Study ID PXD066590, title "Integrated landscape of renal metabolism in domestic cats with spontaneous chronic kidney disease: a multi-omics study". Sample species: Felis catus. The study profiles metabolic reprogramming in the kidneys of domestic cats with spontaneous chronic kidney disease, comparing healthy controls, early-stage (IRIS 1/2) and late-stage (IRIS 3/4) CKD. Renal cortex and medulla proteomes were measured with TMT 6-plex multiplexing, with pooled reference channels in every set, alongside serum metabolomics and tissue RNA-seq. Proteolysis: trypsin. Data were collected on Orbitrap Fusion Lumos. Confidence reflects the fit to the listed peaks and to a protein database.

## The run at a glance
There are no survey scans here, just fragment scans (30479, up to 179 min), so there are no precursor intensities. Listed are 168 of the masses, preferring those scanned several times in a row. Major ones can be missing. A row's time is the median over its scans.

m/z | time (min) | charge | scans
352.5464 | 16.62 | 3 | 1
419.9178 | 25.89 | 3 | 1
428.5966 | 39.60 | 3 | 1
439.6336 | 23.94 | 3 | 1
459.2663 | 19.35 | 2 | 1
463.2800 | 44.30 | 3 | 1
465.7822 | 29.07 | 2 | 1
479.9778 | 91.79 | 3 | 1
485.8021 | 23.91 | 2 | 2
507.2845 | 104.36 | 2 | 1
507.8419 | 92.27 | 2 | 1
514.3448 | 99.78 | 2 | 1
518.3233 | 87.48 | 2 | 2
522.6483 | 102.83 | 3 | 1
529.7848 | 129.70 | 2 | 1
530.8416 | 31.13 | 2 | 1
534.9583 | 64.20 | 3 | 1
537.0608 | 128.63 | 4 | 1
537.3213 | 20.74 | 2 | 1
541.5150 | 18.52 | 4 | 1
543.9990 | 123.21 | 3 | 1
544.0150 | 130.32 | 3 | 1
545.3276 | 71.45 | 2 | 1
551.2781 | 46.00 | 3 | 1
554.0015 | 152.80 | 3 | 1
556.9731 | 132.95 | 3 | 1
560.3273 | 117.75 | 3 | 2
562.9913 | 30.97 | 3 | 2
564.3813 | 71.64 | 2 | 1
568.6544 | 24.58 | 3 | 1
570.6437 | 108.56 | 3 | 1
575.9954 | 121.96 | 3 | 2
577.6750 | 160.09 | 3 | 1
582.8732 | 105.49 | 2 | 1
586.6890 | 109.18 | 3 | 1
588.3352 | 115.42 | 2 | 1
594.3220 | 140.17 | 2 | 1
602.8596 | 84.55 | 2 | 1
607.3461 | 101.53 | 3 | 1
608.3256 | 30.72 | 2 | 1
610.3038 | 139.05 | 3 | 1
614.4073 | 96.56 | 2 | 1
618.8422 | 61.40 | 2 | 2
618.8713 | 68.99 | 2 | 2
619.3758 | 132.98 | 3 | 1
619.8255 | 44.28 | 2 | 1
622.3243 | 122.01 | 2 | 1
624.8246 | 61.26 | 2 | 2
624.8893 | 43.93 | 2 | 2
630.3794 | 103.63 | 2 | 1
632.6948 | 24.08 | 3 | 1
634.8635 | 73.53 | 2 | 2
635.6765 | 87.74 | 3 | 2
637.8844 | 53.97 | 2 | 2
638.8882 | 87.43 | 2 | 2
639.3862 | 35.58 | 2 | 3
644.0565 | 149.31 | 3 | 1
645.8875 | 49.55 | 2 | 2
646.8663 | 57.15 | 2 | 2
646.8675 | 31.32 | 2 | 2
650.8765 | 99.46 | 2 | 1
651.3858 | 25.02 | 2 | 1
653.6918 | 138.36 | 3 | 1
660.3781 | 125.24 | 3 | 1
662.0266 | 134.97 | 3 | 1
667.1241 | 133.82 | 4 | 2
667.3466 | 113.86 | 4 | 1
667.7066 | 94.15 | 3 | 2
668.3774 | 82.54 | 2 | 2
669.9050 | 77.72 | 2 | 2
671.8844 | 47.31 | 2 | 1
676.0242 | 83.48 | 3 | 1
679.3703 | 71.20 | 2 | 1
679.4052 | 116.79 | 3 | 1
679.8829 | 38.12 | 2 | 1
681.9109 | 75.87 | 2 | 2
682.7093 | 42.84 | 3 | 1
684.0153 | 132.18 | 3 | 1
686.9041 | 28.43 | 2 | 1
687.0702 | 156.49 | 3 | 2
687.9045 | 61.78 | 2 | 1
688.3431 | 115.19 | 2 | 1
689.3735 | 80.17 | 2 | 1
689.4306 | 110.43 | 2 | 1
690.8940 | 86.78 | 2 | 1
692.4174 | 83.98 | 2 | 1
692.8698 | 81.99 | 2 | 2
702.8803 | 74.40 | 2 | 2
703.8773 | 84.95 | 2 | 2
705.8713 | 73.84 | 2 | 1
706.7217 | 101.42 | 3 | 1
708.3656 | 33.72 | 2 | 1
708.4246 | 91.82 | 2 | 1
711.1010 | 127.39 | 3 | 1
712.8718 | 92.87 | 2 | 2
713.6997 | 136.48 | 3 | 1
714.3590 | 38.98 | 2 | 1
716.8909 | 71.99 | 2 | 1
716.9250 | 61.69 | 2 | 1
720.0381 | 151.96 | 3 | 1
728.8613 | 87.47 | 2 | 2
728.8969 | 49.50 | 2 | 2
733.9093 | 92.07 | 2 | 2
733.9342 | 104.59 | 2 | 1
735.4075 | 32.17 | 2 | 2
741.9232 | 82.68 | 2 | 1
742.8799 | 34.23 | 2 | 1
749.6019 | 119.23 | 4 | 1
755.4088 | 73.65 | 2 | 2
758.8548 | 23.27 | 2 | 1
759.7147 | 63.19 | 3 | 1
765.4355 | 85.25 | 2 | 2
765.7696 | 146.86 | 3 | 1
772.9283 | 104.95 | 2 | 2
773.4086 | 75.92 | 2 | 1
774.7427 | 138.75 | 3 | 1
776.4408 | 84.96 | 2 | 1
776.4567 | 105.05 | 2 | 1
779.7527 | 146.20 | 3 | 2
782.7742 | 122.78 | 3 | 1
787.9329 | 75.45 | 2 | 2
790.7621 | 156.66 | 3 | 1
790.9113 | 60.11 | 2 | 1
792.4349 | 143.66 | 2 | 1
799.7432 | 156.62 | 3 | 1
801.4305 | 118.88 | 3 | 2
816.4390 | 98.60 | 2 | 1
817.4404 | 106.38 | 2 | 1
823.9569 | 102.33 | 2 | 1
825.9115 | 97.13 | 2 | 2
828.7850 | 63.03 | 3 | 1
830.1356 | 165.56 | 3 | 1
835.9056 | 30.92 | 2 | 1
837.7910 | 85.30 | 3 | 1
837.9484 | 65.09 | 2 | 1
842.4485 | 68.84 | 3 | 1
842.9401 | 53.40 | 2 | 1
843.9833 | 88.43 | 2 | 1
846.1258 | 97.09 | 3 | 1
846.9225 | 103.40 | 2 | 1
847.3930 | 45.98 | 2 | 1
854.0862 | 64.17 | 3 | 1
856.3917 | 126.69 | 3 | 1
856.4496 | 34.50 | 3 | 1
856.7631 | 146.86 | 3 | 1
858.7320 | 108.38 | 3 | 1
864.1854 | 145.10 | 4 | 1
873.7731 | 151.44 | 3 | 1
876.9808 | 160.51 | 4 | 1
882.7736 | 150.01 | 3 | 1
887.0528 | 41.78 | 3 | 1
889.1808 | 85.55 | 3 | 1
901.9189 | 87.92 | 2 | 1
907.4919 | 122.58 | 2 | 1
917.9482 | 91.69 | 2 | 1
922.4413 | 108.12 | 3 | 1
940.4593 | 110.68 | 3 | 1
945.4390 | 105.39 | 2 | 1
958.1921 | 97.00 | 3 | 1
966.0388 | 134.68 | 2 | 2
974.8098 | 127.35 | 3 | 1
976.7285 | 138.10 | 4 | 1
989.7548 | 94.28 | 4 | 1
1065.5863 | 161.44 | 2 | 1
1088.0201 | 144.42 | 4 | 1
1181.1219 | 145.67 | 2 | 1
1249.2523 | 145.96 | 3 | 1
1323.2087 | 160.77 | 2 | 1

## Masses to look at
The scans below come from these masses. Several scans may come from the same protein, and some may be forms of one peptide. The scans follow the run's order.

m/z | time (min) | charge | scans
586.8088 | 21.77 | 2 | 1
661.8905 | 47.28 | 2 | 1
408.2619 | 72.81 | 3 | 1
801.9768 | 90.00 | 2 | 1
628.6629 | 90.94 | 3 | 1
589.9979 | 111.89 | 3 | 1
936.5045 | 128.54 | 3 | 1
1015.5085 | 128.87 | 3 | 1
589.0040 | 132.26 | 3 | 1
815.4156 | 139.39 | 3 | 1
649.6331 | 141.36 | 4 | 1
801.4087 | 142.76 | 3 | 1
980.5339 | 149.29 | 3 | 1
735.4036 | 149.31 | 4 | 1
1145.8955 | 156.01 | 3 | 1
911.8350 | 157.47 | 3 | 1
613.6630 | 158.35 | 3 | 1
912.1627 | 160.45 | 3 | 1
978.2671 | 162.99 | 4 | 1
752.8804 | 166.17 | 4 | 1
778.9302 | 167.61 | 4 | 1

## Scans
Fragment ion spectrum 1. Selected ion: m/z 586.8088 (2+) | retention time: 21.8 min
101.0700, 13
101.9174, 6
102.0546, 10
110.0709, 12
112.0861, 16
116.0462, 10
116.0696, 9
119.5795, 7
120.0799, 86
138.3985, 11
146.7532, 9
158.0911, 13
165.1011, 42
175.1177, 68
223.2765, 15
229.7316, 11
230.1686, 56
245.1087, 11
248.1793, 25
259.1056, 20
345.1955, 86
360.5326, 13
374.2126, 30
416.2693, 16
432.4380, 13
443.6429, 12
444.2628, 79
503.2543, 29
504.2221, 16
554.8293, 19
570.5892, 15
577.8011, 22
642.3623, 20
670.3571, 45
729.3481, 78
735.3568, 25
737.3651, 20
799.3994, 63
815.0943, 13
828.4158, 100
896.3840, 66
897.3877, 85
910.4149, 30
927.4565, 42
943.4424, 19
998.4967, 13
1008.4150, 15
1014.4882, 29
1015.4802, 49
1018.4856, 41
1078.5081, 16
Call: [TMT6plex]-DVPEEQAR 0.99
What each peak is: 101.0700: Imm-Q, 102.0546: Imm-E, 112.0861: Imm-R-NH3, 158.0911: y1-NH3+, 175.1177: y1+, 230.1686: whole tag, 345.1955: b1+, 374.2126: y3+, 416.2693: a2+, 444.2628: b2+, 503.2543: y4+, 577.8011: prec-H2O++, 642.3623: a4+, 670.3571: b4+, 729.3481: y6+, 799.3994: b5+, 828.4158: y7+, 927.4565: b6+, 998.4967: b7+

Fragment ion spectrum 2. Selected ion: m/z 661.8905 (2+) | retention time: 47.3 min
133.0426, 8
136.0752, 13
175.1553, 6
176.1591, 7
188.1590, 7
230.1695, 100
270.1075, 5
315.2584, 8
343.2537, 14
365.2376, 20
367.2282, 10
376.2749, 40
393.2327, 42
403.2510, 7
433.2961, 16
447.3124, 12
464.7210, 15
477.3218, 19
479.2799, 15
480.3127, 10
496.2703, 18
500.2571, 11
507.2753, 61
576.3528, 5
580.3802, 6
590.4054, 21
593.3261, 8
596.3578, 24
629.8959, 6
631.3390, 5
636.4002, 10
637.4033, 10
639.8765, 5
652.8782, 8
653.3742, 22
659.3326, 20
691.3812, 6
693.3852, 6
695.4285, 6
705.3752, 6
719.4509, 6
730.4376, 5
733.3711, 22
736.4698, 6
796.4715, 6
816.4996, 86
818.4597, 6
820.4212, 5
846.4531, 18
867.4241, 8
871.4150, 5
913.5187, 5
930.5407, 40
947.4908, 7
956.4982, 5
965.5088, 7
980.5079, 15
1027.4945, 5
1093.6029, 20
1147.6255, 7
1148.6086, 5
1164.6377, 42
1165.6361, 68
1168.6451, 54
Call: [TMT6plex]-YNPELTK[TMT6plex] 0.99
What each peak is: 136.0752: Imm-Y, 230.1695: whole tag, 365.2376: a1+, 376.2749: y1+, 393.2327: b1+, 477.3218: y2+, 479.2799: a2+, 507.2753: b2+, 590.4054: y3+, 652.8782: prec-H2O++, 653.3742: prec-NH3++, 705.3752: a4+, 719.4509: y4+, 733.3711: b4+, 816.4996: y5+, 818.4597: a5+, 846.4531: b5+, 913.5187: y6-NH3+, 930.5407: y6+

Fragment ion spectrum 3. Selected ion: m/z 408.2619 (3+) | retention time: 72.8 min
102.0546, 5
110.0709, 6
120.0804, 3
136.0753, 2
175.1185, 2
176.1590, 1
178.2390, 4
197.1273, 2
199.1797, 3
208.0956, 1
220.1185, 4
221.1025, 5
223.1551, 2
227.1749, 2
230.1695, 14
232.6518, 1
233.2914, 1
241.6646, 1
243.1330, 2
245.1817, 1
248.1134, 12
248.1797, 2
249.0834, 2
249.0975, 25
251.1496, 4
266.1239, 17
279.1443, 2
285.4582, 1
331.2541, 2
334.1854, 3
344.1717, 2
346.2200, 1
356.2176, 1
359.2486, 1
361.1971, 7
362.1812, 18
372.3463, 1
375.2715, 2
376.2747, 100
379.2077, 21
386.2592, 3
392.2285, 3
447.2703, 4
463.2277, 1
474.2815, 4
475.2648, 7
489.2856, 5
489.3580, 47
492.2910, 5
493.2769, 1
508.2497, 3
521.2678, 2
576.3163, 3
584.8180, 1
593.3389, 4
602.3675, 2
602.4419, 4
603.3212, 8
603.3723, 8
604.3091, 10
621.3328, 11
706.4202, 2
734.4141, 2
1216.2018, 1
Call: VHPVSTIIK[TMT6plex] 0.95
What each peak is: 110.0709: Imm-H, 197.1273: int PV, 199.1797: int II-CO, 227.1749: int II, 230.1695: whole tag, 245.1817: y2++, 334.1854: b3+, 359.2486: y1-NH3+, 376.2747: y1+, 489.3580: y2+, 593.3389: a6+, 602.4419: y3+, 603.3212: b6-H2O+, 621.3328: b6+, 706.4202: a7+, 734.4141: b7+

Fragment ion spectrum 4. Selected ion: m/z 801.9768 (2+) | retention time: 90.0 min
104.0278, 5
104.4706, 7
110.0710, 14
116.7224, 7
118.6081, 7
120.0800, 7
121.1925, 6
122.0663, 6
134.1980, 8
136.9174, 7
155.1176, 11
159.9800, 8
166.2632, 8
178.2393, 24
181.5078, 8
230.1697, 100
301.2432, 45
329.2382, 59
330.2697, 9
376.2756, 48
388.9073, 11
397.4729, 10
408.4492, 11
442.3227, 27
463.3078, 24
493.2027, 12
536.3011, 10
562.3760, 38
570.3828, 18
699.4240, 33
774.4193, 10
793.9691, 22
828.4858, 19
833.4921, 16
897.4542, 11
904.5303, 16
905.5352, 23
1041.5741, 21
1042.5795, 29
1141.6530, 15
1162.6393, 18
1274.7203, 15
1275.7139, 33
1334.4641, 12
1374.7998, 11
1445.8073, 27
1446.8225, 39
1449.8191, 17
Call: [TMT6plex]-VLQEAGVDVSK[TMT6plex] 0.99
What each peak is: 230.1697: whole tag, 301.2432: a1+, 329.2382: b1+, 376.2756: y1+, 442.3227: b2+, 463.3078: y2+, 562.3760: y3+, 570.3828: b3+, 699.4240: b4+, 833.4921: y6+, 904.5303: y7+, 1041.5741: b8+, 1274.7203: y10+

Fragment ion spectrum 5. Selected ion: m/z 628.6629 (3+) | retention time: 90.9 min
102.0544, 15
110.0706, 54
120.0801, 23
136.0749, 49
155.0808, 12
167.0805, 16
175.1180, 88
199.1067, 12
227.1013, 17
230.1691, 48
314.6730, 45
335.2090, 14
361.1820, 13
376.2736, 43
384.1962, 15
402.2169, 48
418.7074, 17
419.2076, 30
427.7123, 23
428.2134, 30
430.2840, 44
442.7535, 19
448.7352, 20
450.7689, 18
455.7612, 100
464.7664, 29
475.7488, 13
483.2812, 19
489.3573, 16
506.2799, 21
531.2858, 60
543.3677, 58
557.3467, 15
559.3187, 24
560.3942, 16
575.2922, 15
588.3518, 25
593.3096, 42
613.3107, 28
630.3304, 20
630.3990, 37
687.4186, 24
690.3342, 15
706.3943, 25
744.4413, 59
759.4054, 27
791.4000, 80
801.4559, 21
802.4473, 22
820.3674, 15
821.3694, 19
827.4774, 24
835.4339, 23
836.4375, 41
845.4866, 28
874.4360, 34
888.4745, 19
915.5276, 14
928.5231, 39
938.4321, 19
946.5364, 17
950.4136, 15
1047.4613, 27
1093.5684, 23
Call: [TMT6plex]-TVLSGGTTM[Oxidation]YPGIADR 0.99
What each peak is: 136.0749: Imm-Y, 175.1180: y1+, 230.1691: whole tag, 314.6730: y6++, 361.1820: y3+, 430.2840: b2+, 531.2858: y5+, 543.3677: b3+, 630.3990: b4+, 687.4186: b5+, 744.4413: b6+, 791.4000: y7+, 827.4774: b7-H2O+, 845.4866: b7+, 874.4360: y8-CH4SO+, 928.5231: b8-H2O+, 938.4321: y8+, 946.5364: b8+, 1093.5684: b9+

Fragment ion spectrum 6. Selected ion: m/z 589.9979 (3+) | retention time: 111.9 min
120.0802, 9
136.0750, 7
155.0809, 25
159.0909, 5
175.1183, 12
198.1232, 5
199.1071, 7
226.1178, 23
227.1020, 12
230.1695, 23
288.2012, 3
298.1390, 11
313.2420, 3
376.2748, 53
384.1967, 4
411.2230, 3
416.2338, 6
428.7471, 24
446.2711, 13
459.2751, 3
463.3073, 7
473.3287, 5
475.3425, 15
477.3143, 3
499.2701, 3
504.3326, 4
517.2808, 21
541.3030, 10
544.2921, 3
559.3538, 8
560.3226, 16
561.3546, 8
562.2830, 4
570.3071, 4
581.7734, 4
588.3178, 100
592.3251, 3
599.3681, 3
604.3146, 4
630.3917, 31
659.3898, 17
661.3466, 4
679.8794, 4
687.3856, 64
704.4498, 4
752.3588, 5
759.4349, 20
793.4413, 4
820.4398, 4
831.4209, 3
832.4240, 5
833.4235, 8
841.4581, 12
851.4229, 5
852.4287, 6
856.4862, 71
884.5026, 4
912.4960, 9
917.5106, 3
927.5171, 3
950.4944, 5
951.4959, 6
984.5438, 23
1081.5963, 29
Call: [TMT6plex]-GETAVPGAPEALSALR 0.99
What each peak is: 155.0809: int PG, 175.1183: y1+, 199.1071: int PE-CO, 226.1178: int PGA, 227.1020: int PE, 230.1695: whole tag, 288.2012: y2+, 298.1390: int APE, 411.2230: int PEAL, 416.2338: b2+, 428.7471: y8++, 446.2711: y4+, 499.2701: b3-H2O+, 517.2808: b3+, 541.3030: y11++, 559.3538: y5+, 560.3226: a4+, 570.3071: b4-H2O+, 588.3178: b4+, 630.3917: y6+, 659.3898: a5+, 687.3856: b5+, 759.4349: y7+, 841.4581: b7+, 856.4862: y8+, 884.5026: a8+, 912.4960: b8+, 927.5171: y9+, 984.5438: y10+, 1081.5963: y11+

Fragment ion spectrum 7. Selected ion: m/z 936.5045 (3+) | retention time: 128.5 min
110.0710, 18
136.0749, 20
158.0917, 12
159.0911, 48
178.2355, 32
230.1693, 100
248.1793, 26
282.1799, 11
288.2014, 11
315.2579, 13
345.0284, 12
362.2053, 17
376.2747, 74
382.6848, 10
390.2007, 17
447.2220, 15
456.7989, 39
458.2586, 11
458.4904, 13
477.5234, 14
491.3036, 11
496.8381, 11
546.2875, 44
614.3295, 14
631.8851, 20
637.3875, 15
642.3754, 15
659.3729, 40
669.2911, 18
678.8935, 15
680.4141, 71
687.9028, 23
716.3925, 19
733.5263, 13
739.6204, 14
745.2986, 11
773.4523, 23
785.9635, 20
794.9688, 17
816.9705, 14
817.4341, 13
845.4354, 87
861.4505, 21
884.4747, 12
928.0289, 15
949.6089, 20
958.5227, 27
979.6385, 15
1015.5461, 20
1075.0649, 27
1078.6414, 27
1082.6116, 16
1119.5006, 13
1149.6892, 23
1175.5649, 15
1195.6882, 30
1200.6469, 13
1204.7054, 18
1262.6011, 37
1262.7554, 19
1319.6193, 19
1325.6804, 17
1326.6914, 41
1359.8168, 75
Call: [TMT6plex]-C[Carbamidomethyl]GVIGEIGC[Carbamidomethyl]SWPLAESEK[TMT6plex]K[TMT6plex] 0.99
What each peak is: 159.0911: Imm-W, 230.1693: whole tag, 282.1799: int PLA, 362.2053: a1+, 376.2747: y1+, 390.2007: b1+, 447.2220: b2+, 546.2875: b3+, 631.8851: y7++, 659.3729: b4+, 680.4141: y8++, 716.3925: b5+, 733.5263: y2+, 773.4523: y9++, 816.9705: y10++, 845.4354: b6+, 949.6089: y4+, 958.5227: b7+, 1015.5461: b8+, 1075.0649: y15++, 1078.6414: y5+, 1149.6892: y6+, 1175.5649: b9+, 1200.6469: y18-H2O++, 1262.6011: b10+, 1262.7554: y7+, 1359.8168: y8+

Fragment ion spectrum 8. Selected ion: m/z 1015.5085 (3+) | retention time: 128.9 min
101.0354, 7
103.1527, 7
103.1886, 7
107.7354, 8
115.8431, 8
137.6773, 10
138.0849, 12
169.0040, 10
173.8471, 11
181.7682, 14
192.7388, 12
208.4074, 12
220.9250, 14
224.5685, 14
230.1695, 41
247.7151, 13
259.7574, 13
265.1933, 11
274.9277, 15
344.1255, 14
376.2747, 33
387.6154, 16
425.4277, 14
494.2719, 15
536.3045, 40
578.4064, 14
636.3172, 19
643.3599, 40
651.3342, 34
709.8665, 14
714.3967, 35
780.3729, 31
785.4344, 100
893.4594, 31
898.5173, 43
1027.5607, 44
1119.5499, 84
Call: [TMT6plex]-NLADAAIEINADNNQEPELEDC[Carbamidomethyl]K[TMT6plex] 0.90
What each peak is: 230.1695: whole tag, 376.2747: y1+, 536.3045: y2+, 643.3599: b4+, 651.3342: y3+, 714.3967: b5+, 780.3729: y4+, 785.4344: b6+, 893.4594: y5+, 898.5173: b7+, 1027.5607: b8+, 1119.5499: y7+

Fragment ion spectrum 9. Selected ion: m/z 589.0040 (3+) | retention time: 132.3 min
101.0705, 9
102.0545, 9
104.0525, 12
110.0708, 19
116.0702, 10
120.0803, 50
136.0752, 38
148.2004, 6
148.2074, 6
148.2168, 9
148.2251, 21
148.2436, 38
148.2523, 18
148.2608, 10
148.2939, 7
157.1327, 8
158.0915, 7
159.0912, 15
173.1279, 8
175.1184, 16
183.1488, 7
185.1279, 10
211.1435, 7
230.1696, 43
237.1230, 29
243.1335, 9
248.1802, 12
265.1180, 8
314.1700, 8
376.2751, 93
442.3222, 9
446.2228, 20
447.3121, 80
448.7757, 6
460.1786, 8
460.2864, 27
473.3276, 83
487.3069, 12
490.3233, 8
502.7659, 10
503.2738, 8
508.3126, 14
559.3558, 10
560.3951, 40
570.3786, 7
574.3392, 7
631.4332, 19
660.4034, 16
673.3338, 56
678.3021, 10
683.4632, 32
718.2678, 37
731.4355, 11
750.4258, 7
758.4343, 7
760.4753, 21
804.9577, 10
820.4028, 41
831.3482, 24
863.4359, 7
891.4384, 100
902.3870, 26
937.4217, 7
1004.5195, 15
Call: no reliable match
Part of the spectrum fits: [TMT6plex]-EQADFAIEALAK[TMT6plex], 3+, precursor 588.67. Ions: 376.2751: y1+, 447.3121: y2+, 560.3951: y3+, 631.4332: y4+, 673.3338: b4+, 760.4753: y5+, 820.4028: b5+, 891.4384: b6+, 1004.5195: b7+

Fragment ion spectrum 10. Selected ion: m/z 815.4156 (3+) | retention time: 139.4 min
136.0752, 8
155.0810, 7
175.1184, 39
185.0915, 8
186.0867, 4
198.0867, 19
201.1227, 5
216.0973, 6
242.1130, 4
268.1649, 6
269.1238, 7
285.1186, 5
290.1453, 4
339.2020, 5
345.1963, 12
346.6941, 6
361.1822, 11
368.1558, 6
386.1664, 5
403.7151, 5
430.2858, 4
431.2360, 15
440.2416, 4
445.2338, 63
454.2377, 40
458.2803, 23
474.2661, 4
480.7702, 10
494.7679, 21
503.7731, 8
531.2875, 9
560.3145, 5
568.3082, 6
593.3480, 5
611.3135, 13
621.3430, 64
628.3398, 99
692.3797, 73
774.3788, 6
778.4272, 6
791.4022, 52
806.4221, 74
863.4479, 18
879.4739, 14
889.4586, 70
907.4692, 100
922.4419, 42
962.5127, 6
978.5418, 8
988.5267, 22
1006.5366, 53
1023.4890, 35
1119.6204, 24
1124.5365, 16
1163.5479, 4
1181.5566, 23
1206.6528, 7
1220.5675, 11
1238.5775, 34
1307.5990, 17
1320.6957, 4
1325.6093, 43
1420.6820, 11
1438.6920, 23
Relative to scan 5, the neutral mass is about 560.26 Da heavier. The peaks in common include that scan's y1+, y3+, y5+ and y7+.
Call: [TMT6plex]-DLYANTVLSGGTTMYPGIADR 0.99
What each peak is: 136.0752: Imm-Y, 155.0810: int PG, 175.1184: y1+, 186.0867: int AN, 198.0867: int NT-H2O, 201.1227: int TV, 216.0973: int NT, 268.1649: int PGI, 290.1453: y2+, 339.2020: int PGIA, 345.1963: b1+, 361.1822: y3+, 430.2858: a2+, 458.2803: b2+, 474.2661: y4+, 531.2875: y5+, 593.3480: a3+, 611.3135: y6-NH3+, 621.3430: b3+, 628.3398: y6+, 692.3797: b4+, 774.3788: y7-NH3+, 778.4272: a5+, 791.4022: y7+, 806.4221: b5+, 879.4739: a6+, 889.4586: b6-H2O+, 907.4692: b6+, 922.4419: y8+, 978.5418: a7+, 988.5267: b7-H2O+, 1006.5366: b7+, 1023.4890: y9+, 1119.6204: b8+, 1124.5365: y10+, 1163.5479: y11-H2O+, 1181.5566: y11+, 1206.6528: b9+, 1220.5675: y12-H2O+, 1238.5775: y12+, 1307.5990: y13-H2O+, 1320.6957: b11+, 1325.6093: y13+, 1420.6820: y14-H2O+, 1438.6920: y14+

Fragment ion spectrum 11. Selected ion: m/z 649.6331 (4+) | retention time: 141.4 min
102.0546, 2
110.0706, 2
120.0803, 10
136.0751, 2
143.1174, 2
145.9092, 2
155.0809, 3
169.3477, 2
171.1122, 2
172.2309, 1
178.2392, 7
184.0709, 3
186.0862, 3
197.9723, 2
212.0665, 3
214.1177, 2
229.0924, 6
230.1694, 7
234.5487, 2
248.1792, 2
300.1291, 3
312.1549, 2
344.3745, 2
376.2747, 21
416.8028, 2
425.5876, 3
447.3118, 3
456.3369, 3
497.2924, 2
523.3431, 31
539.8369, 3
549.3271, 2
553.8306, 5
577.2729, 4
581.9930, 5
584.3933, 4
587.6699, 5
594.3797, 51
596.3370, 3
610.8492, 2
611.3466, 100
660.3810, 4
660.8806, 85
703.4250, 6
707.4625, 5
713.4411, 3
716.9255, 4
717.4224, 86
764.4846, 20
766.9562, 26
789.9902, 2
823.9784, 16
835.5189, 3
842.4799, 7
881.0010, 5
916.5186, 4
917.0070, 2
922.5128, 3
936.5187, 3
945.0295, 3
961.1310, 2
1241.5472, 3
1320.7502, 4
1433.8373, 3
Call: [TMT6plex]-K[TMT6plex]EYGGLDVLVNNAGIAFK[TMT6plex] 0.99
What each peak is: 102.0546: Imm-E, 120.0803: Imm-F, 136.0751: Imm-Y, 143.1174: int GL-CO, 171.1122: int GL, 186.0862: int NA, 214.1177: int VN, 229.0924: int NN, 230.1694: whole tag, 300.1291: int NNA, 376.2747: y1+, 497.2924: b5++, 523.3431: y2+, 553.8306: b6++, 594.3797: y3+, 611.3466: b7++, 660.8806: b8++, 707.4625: y4+, 717.4224: b9++, 764.4846: y5+, 766.9562: b10++, 823.9784: b11++, 835.5189: y6+, 881.0010: b12++, 916.5186: b13++, 936.5187: b14-NH3++, 945.0295: b14++, 1320.7502: b8+, 1433.8373: b9+

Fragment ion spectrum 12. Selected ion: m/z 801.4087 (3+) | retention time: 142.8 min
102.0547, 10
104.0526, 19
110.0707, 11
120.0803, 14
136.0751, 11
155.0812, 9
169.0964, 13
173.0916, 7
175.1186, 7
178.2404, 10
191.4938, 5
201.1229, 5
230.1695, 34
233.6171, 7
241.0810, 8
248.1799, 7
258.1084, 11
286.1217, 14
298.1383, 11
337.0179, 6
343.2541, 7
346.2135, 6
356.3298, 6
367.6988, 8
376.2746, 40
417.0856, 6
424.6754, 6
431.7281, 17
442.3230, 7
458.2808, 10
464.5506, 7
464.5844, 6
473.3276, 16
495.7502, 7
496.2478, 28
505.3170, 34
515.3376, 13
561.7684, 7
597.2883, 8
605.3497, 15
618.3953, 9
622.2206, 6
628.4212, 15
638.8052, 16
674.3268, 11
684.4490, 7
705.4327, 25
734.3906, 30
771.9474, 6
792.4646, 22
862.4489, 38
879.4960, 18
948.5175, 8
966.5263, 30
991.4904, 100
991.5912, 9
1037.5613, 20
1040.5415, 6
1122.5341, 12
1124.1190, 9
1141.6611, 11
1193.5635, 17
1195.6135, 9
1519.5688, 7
Call: [TMT6plex]-LDFEQEMATAASSSSLEK[TMT6plex] 0.99
What each peak is: 102.0547: Imm-E, 104.0526: Imm-M, 120.0803: Imm-F, 155.0812: int AT-H2O, 173.0916: int AT, 201.1229: int SL, 230.1695: whole tag, 258.1084: int EQ, 343.2541: b1+, 376.2746: y1+, 458.2808: b2+, 505.3170: y2+, 605.3497: b3+, 618.3953: y3+, 705.4327: y4+, 734.3906: b4+, 792.4646: y5+, 862.4489: b5+, 879.4960: y6+, 948.5175: y7-H2O+, 966.5263: y7+, 991.4904: b6+, 1037.5613: y8+, 1122.5341: b7+, 1193.5635: b8+

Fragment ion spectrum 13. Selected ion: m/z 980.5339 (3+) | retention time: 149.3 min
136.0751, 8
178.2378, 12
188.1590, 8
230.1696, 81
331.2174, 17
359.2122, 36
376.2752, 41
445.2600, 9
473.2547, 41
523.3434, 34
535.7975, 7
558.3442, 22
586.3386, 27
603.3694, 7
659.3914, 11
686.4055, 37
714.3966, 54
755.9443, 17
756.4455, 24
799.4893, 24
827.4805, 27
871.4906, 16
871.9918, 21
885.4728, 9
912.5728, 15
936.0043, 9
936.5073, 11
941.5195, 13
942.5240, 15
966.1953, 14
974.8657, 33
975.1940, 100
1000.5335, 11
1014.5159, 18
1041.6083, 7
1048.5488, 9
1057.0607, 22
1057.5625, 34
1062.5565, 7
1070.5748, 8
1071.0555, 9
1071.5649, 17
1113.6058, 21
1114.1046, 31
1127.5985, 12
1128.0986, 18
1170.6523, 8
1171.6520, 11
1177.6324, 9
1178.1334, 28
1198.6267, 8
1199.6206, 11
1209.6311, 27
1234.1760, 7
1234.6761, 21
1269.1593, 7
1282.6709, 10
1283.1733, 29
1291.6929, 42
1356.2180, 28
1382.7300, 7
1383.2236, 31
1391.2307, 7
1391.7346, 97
Call: [TMT6plex]-ENLQLN[Deamidated]QETEAIREELLYFK[TMT6plex] 0.55; [TMT6plex]-ENLQLNQ[Deamidated]ETEAIREELLYFK[TMT6plex] 0.30
Same sequence; the site is what is uncertain.
What each peak is (first sequence): 136.0751: Imm-Y, 230.1696: whole tag, 331.2174: a1+, 359.2122: b1+, 376.2752: y1+, 445.2600: a2+, 473.2547: b2+, 523.3434: y2+, 558.3442: a3+, 586.3386: b3+, 686.4055: y3+, 714.3966: b4+, 755.9443: y10++, 756.4455: y10++ iso1, 799.4893: y4+, 827.4805: b5+, 885.4728: b13++, 912.5728: y5+, 942.5240: b6+, 974.8657: prec-NH3+++, 975.1940: prec-NH3+++ iso1, 1014.5159: b15++, 1041.6083: y6+, 1048.5488: y15-NH3++, 1057.0607: y15++, 1057.5625: y15++ iso1, 1062.5565: b16-NH3++, 1070.5748: b7+, 1071.0555: b16++, 1071.5649: b16++ iso1, 1113.6058: y16++, 1114.1046: y16++ iso1, 1127.5985: b17++, 1128.0986: b17++ iso1, 1170.6523: y7+, 1171.6520: y7+ iso1, 1177.6324: y17++, 1199.6206: b8+, 1234.1760: y18++, 1282.6709: b19++

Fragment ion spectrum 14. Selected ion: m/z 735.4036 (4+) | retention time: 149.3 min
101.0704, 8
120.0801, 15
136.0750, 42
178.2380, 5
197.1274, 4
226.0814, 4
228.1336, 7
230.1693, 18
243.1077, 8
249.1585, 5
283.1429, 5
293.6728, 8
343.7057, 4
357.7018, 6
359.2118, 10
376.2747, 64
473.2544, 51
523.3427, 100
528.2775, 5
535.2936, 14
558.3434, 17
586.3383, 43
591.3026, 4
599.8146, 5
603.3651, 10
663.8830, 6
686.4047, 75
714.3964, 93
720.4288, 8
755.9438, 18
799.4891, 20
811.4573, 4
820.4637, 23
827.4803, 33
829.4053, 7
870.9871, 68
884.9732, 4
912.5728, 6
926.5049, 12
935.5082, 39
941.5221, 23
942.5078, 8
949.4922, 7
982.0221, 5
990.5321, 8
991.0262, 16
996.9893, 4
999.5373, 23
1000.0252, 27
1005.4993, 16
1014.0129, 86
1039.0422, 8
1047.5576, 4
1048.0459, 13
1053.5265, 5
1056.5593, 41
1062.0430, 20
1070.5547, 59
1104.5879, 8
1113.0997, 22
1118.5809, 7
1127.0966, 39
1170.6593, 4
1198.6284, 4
Call: [TMT6plex]-ENLQLNQETEAIREELLYFK[TMT6plex] 0.99
What each peak is: 101.0704: Imm-Q, 120.0801: Imm-F, 136.0750: Imm-Y, 228.1336: int NL, 230.1693: whole tag, 243.1077: int NQ, 343.7057: y3++, 359.2118: b1+, 376.2747: y1+, 473.2544: b2+, 523.3427: y2+, 528.2775: int IREE, 558.3434: a3+, 586.3383: b3+, 663.8830: y8++, 686.4047: y3+, 714.3964: b4+, 720.4288: y9++, 755.9438: y10++, 799.4891: y4+, 811.4573: y11-H2O++, 820.4637: y11++, 827.4803: b5+, 870.9871: y12++, 884.9732: b13++, 912.5728: y5+, 926.5049: y13-H2O++, 935.5082: y13++, 941.5221: b6+, 949.4922: b14++, 990.5321: y14-H2O++, 991.0262: y14-NH3++, 999.5373: y14++, 1005.4993: b15-NH3++, 1014.0129: b15++, 1047.5576: y15-H2O++, 1048.0459: y15-NH3++, 1056.5593: y15++, 1062.0430: b16-NH3++, 1070.5547: b16++, 1104.5879: y16-NH3++, 1113.0997: y16++, 1118.5809: b17-NH3++, 1127.0966: b17++, 1170.6593: y7+, 1198.6284: b8+

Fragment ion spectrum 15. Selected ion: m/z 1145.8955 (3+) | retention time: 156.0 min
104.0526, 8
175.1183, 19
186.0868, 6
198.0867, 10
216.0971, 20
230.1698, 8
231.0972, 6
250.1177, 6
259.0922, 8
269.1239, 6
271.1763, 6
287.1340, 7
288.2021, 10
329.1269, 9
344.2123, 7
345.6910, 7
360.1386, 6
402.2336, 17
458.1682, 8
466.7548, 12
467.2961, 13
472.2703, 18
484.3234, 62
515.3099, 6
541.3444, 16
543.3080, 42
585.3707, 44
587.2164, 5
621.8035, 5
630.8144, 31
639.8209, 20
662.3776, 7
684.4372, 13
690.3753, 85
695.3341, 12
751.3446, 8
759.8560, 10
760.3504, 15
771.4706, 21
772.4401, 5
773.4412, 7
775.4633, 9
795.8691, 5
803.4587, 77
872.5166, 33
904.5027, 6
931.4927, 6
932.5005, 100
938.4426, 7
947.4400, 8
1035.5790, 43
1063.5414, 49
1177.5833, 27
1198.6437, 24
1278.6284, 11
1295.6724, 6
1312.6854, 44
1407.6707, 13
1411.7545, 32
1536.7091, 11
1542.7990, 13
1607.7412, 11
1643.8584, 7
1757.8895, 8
Call: [TMT6plex]-NQAFIEMNTEEAANTMVNYYTSVTPVLR 0.99
What each peak is: 104.0526: Imm-M, 175.1183: y1+, 186.0868: int AN, 198.0867: int NT-H2O, 216.0971: int NT, 230.1698: whole tag, 231.0972: int TE, 259.0922: int EE, 269.1239: int ANT-H2O, 271.1763: y2-NH3+, 287.1340: int ANT, 288.2021: y2+, 344.2123: b1+, 360.1386: int TEE, 467.2961: y4-NH3+, 472.2703: b2+, 484.3234: y4+, 515.3099: a3+, 543.3080: b3+, 585.3707: y5+, 662.3776: a4+, 684.4372: y6+, 690.3753: b4+, 771.4706: y7+, 775.4633: a5+, 803.4587: b5+, 872.5166: y8+, 904.5027: a6+, 932.5005: b6+, 1035.5790: y9+, 1063.5414: b7+, 1177.5833: b8+, 1198.6437: y10+, 1278.6284: b9+, 1312.6854: y11+, 1407.6707: b10+, 1411.7545: y12+, 1536.7091: b11+, 1542.7990: y13+, 1607.7412: b12+, 1757.8895: y15+

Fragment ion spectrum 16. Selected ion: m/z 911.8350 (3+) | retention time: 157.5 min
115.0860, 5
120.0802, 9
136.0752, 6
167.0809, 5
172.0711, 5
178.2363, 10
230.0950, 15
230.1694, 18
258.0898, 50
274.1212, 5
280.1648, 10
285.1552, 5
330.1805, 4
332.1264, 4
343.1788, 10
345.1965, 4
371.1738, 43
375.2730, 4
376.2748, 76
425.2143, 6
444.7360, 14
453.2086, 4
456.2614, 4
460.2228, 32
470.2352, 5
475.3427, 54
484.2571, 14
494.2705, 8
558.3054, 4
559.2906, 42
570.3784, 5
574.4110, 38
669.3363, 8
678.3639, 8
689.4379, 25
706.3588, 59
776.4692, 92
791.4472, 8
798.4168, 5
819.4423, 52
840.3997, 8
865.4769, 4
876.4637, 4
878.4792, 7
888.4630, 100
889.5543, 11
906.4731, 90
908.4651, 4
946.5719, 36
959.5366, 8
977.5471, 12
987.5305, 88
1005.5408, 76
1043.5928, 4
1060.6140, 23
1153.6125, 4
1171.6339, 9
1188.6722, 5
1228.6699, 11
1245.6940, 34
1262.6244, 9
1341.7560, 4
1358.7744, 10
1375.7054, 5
Call: [TMT6plex]-DDVFLSVPC[Carbamidomethyl]ILGQNGISDVVK[TMT6plex] 0.99
What each peak is: 120.0802: Imm-F, 172.0711: int NG, 230.0950: int PC[Carbamidomethyl]-CO, 230.1694: whole tag, 258.0898: int PC[Carbamidomethyl], 274.1212: int C[Carbamidomethyl]I, 285.1552: int NGI, 345.1965: b1+, 371.1738: int PC[Carbamidomethyl]I, 376.2748: y1+, 460.2228: b2+, 475.3427: y2+, 484.2571: int PC[Carbamidomethyl]IL, 559.2906: b3+, 574.4110: y3+, 669.3363: int PC[Carbamidomethyl]ILGQ, 678.3639: a4+, 689.4379: y4+, 706.3588: b4+, 776.4692: y5+, 791.4472: a5+, 819.4423: b5+, 878.4792: a6+, 888.4630: b6-H2O+, 889.5543: y6+, 906.4731: b6+, 946.5719: y7+, 977.5471: a7+, 987.5305: b7-H2O+, 1005.5408: b7+, 1043.5928: y8-NH3+, 1060.6140: y8+, 1188.6722: y9+, 1228.6699: y10-NH3+, 1245.6940: y10+, 1262.6244: b9+, 1341.7560: y11-NH3+, 1358.7744: y11+, 1375.7054: b10+

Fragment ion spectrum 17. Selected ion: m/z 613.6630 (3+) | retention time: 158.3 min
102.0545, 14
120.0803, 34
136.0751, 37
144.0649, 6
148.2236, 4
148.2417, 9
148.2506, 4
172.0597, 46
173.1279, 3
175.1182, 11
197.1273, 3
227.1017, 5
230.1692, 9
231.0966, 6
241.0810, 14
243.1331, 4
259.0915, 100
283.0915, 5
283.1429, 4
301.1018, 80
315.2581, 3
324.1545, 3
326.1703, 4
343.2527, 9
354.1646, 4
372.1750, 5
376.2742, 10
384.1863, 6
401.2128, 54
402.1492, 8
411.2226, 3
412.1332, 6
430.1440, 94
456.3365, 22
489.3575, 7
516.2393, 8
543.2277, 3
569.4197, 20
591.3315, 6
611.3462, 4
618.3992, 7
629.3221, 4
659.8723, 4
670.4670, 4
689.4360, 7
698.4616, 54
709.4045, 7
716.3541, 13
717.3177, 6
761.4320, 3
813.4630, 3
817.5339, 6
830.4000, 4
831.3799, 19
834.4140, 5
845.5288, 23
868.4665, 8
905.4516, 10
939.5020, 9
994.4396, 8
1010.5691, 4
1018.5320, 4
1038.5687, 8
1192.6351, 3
Call: [TMT6plex]-LLIEFYDSLDPER 0.99
What each peak is: 102.0545: Imm-E, 120.0803: Imm-F, 136.0751: Imm-Y, 175.1182: y1+, 230.1692: whole tag, 315.2581: a1+, 326.1703: int LDP, 343.2527: b1+, 384.1863: y3-NH3+, 401.2128: y3+, 456.3365: b2+, 516.2393: y4+, 569.4197: b3+, 629.3221: y5+, 670.4670: a4+, 698.4616: b4+, 716.3541: y6+, 817.5339: a5+, 831.3799: y7+, 845.5288: b5+, 994.4396: y8+, 1192.6351: b8-H2O+

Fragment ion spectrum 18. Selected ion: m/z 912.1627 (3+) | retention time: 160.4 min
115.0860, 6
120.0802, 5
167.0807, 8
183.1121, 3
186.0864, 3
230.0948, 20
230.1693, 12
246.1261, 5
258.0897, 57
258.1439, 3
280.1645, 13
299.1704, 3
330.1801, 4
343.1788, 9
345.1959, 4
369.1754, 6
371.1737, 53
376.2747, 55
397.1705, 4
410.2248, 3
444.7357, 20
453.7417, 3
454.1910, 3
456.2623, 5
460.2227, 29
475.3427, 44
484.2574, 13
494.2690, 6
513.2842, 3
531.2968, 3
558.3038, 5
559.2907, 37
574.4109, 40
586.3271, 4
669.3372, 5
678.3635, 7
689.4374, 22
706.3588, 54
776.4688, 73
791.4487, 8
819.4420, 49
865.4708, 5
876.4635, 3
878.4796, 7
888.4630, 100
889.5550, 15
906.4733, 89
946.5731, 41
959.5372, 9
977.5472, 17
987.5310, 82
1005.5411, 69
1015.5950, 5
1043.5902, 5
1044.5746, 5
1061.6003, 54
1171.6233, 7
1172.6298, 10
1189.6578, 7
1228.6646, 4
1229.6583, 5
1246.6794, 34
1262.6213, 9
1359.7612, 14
Against scan 16, the neutral mass is about 0.98 Da heavier. Recurring here: that scan's b9+, y1+, y2+, y3+, y4+, y5+, y6+ and y7+. Shifted by that mass: scan 16's y8+ to 1061.6003, y9+ to 1189.6578, y10+ to 1246.6794, y11+ to 1359.7612.
Call: [TMT6plex]-DDVFLSVPC[Carbamidomethyl]ILGQN[Deamidated]GISDVVK[TMT6plex] 0.99
What each peak is: 120.0802: Imm-F, 186.0864: int GQ, 230.0948: int PC[Carbamidomethyl]-CO, 230.1693: whole tag, 258.0897: int PC[Carbamidomethyl], 258.1439: int GIS, 299.1704: int LGQ, 345.1959: b1+, 371.1737: int PC[Carbamidomethyl]I, 376.2747: y1+, 460.2227: b2+, 475.3427: y2+, 484.2574: int PC[Carbamidomethyl]IL, 559.2907: b3+, 574.4109: y3+, 586.3271: y9-H2O++, 669.3372: int PC[Carbamidomethyl]ILGQ, 678.3635: a4+, 689.4374: y4+, 706.3588: b4+, 776.4688: y5+, 791.4487: a5+, 819.4420: b5+, 865.4708: y14++, 878.4796: a6+, 888.4630: b6-H2O+, 889.5550: y6+, 906.4733: b6+, 946.5731: y7+, 977.5472: a7+, 987.5310: b7-H2O+, 1005.5411: b7+, 1043.5902: y8-H2O+, 1044.5746: y8-NH3+, 1061.6003: y8+, 1172.6298: y9-NH3+, 1189.6578: y9+, 1228.6646: y10-H2O+, 1229.6583: y10-NH3+, 1246.6794: y10+, 1262.6213: b9+, 1359.7612: y11+

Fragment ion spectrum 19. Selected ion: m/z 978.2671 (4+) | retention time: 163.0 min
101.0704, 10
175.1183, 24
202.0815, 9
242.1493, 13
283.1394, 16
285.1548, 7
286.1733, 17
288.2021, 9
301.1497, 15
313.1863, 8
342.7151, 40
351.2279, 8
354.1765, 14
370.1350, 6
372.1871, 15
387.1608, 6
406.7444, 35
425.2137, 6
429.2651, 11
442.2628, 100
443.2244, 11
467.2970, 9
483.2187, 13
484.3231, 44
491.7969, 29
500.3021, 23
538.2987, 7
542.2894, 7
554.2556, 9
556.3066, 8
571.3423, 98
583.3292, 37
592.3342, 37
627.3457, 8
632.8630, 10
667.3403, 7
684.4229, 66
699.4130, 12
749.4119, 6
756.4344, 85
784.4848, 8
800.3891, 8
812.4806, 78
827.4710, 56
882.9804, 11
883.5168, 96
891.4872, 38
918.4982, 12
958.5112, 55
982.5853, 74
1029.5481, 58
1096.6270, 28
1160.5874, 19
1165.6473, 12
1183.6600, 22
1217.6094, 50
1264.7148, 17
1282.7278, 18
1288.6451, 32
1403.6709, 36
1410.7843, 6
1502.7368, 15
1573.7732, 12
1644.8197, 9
Call: [TMT6plex]-AQAALQAVNSVQSGNLALAASAAAVDAGMAMAGQSPVLR 0.99
What each peak is: 101.0704: Imm-Q, 175.1183: y1+, 202.0815: int NS, 242.1493: int LQ, 283.1394: int VNS-H2O, 285.1548: int AVN, 288.2021: y2+, 301.1497: int VNS, 313.1863: int ALQ, 372.1871: int AVNS, 387.1608: int QSGN, 429.2651: b2+, 467.2970: y4-NH3+, 484.3231: y4+, 500.3021: b3+, 571.3423: b4+, 684.4229: b5+, 699.4130: y6+, 756.4344: y7+, 784.4848: a6+, 812.4806: b6+, 827.4710: y8+, 883.5168: b7+, 958.5112: y9+, 982.5853: b8+, 1029.5481: y10+, 1096.6270: b9+, 1160.5874: y11+, 1165.6473: b10-H2O+, 1183.6600: b10+, 1217.6094: y12+, 1264.7148: b11-H2O+, 1282.7278: b11+, 1288.6451: y13+, 1403.6709: y14+, 1410.7843: b12+, 1502.7368: y15+, 1573.7732: y16+, 1644.8197: y17+

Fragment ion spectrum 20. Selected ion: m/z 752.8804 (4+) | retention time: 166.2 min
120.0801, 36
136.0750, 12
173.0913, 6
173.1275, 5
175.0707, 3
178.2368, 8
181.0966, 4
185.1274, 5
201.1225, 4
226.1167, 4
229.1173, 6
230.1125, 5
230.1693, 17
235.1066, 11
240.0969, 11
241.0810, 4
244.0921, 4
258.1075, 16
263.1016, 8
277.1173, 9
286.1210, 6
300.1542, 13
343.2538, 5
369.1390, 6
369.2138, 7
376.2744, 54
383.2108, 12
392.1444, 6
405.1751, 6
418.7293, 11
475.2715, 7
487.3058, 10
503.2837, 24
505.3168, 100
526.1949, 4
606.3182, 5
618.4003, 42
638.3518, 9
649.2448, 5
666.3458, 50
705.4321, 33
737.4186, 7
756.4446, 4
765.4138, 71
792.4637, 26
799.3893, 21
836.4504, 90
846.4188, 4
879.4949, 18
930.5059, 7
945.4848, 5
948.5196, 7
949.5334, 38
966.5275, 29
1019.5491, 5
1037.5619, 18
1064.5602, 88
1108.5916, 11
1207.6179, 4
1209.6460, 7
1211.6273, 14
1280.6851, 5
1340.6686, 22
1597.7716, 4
Relative to scan 12, the neutral mass is about 606.29 Da heavier. Shared peaks include that scan's y1+, y2+, y3+, y4+, y5+, y6+, y7+ and y8+. Moved by the same mass: scan 12's b2+ to 1064.5602 (b7+ here), b3+ to 1211.6273 (b8+ here), b4+ to 1340.6686 (b9+ here), b6+ to 1597.7716 (b11+ here).
Call: [TMT6plex]-LC[Carbamidomethyl]YVALDFEQEMATAASSSSLEK[TMT6plex] 0.99
What each peak is: 120.0801: Imm-F, 136.0750: Imm-Y, 173.0913: int AT, 173.1275: int SL-CO, 175.0707: int SS, 185.1274: int AL, 201.1225: int SL, 229.1173: int LD, 230.1125: int AAS, 230.1693: whole tag, 235.1066: int DF-CO, 240.0969: int EQ-H2O, 258.1075: int EQ, 263.1016: int DF, 277.1173: int FE, 300.1542: int ALD, 343.2538: b1+, 376.2744: y1+, 392.1444: int DFE, 405.1751: int FEQ, 487.3058: y2-H2O+, 503.2837: b2+, 505.3168: y2+, 618.4003: y3+, 638.3518: a3+, 666.3458: b3+, 705.4321: y4+, 737.4186: a4+, 765.4138: b4+, 792.4637: y5+, 836.4504: b5+, 879.4949: y6+, 948.5196: y7-H2O+, 949.5334: b6+, 966.5275: y7+, 1019.5491: y8-H2O+, 1037.5619: y8+, 1064.5602: b7+, 1108.5916: y9+, 1209.6460: y10+, 1211.6273: b8+, 1280.6851: y11+, 1340.6686: b9+, 1597.7716: b11+

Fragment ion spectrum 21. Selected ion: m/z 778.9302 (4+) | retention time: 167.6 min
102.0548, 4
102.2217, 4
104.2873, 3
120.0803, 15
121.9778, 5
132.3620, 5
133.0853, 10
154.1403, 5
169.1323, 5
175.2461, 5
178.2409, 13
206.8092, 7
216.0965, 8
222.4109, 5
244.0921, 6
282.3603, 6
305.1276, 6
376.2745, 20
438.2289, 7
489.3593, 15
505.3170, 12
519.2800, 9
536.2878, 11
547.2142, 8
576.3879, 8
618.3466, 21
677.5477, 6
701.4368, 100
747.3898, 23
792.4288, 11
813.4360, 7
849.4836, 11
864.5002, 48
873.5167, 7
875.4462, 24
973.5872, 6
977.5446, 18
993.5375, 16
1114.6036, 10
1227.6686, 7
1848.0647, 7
Call: [TMT6plex]-AMSVEQLTDVLINEILHGADGTSIK[TMT6plex] 0.99
What each peak is: 102.0548: Imm-E, 244.0921: int GAD, 376.2745: y1+, 489.3593: y2+, 519.2800: b3+, 576.3879: y3+, 618.3466: b4+, 747.3898: b5+, 792.4288: y13++, 849.4836: y6+, 875.4462: b6+, 977.5446: y8+, 1114.6036: y9+

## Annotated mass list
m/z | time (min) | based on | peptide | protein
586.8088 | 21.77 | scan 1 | [TMT6plex]-DVPEEQAR | AGPAT5
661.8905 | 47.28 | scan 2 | [TMT6plex]-YNPELTK[TMT6plex] | AGPAT5
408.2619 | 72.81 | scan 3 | VHPVSTIIK[TMT6plex] | a variant or close relative of LDHA
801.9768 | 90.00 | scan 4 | [TMT6plex]-VLQEAGVDVSK[TMT6plex] | PTER
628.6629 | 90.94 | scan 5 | [TMT6plex]-TVLSGGTTM[Oxidation]YPGIADR | ACTB
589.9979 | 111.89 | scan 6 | [TMT6plex]-GETAVPGAPEALSALR | PGP
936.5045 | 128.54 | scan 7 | [TMT6plex]-C[Carbamidomethyl]GVIGEIGC[Carbamidomethyl]SWPLAESEK[TMT6plex]K[TMT6plex] | PTER
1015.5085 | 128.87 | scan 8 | [TMT6plex]-NLADAAIEINADNNQEPELEDC[Carbamidomethyl]K[TMT6plex] | VWA8
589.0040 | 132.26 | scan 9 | unknown | -
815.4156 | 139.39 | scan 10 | [TMT6plex]-DLYANTVLSGGTTMYPGIADR | ACTB
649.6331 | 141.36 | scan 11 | [TMT6plex]-K[TMT6plex]EYGGLDVLVNNAGIAFK[TMT6plex] | Carbonyl reductase 1 (A0ABI8AGE4)
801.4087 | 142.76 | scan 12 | [TMT6plex]-LDFEQEMATAASSSSLEK[TMT6plex] | ACTB
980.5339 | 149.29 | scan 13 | [TMT6plex]-ENLQLN[Deamidated]QETEAIREELLYFK[TMT6plex] (uncertain) | PTER, if the peptide is right
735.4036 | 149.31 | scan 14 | [TMT6plex]-ENLQLNQETEAIREELLYFK[TMT6plex] | PTER
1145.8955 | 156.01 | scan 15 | [TMT6plex]-NQAFIEMNTEEAANTMVNYYTSVTPVLR | PTBP1
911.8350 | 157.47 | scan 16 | [TMT6plex]-DDVFLSVPC[Carbamidomethyl]ILGQNGISDVVK[TMT6plex] | LDHA
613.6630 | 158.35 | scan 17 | [TMT6plex]-LLIEFYDSLDPER | AGPAT5
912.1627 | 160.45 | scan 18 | [TMT6plex]-DDVFLSVPC[Carbamidomethyl]ILGQN[Deamidated]GISDVVK[TMT6plex] | LDHA
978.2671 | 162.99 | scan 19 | [TMT6plex]-AQAALQAVNSVQSGNLALAASAAAVDAGMAMAGQSPVLR | PTBP1
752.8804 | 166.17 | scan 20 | [TMT6plex]-LC[Carbamidomethyl]YVALDFEQEMATAASSSSLEK[TMT6plex] | ACTB
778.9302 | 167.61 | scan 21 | [TMT6plex]-AMSVEQLTDVLINEILHGADGTSIK[TMT6plex] | PTER

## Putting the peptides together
- Scans 1, 2 and 17: 3 peptides of Phospholipid/glycerol acyltransferase domain-containing protein (AGPAT5, A0ABI7VVJ4). These scans cover residues 177-183, 270-277 and 292-304 of its 426 residues.
- Scans 3, 16 and 18: 2 peptides of L-lactate dehydrogenase (LDHA, A0ABI7YCM0) or of its close relatives.
- Scans 4, 7, 14 and 21: 4 peptides of N-acetyltaurine hydrolase (PTER, A0ABI7YS32). These scans cover residues 84-103, 154-197 and 230-240 of its 364 residues. Scan 13 may belong here too.
- Scans 5, 10, 12 and 20: 4 peptides of Actin, cytoplasmic 1 (ACTB, A0ABI7WIJ4). These scans cover residues 216-238 and 292-312 of its 375 residues.
- Scans 15 and 19: 2 peptides of Polypyrimidine tract-binding protein 1 (PTBP1, A0ABI8A5M5). These scans cover residues 95-122 and 147-185 of its 557 residues.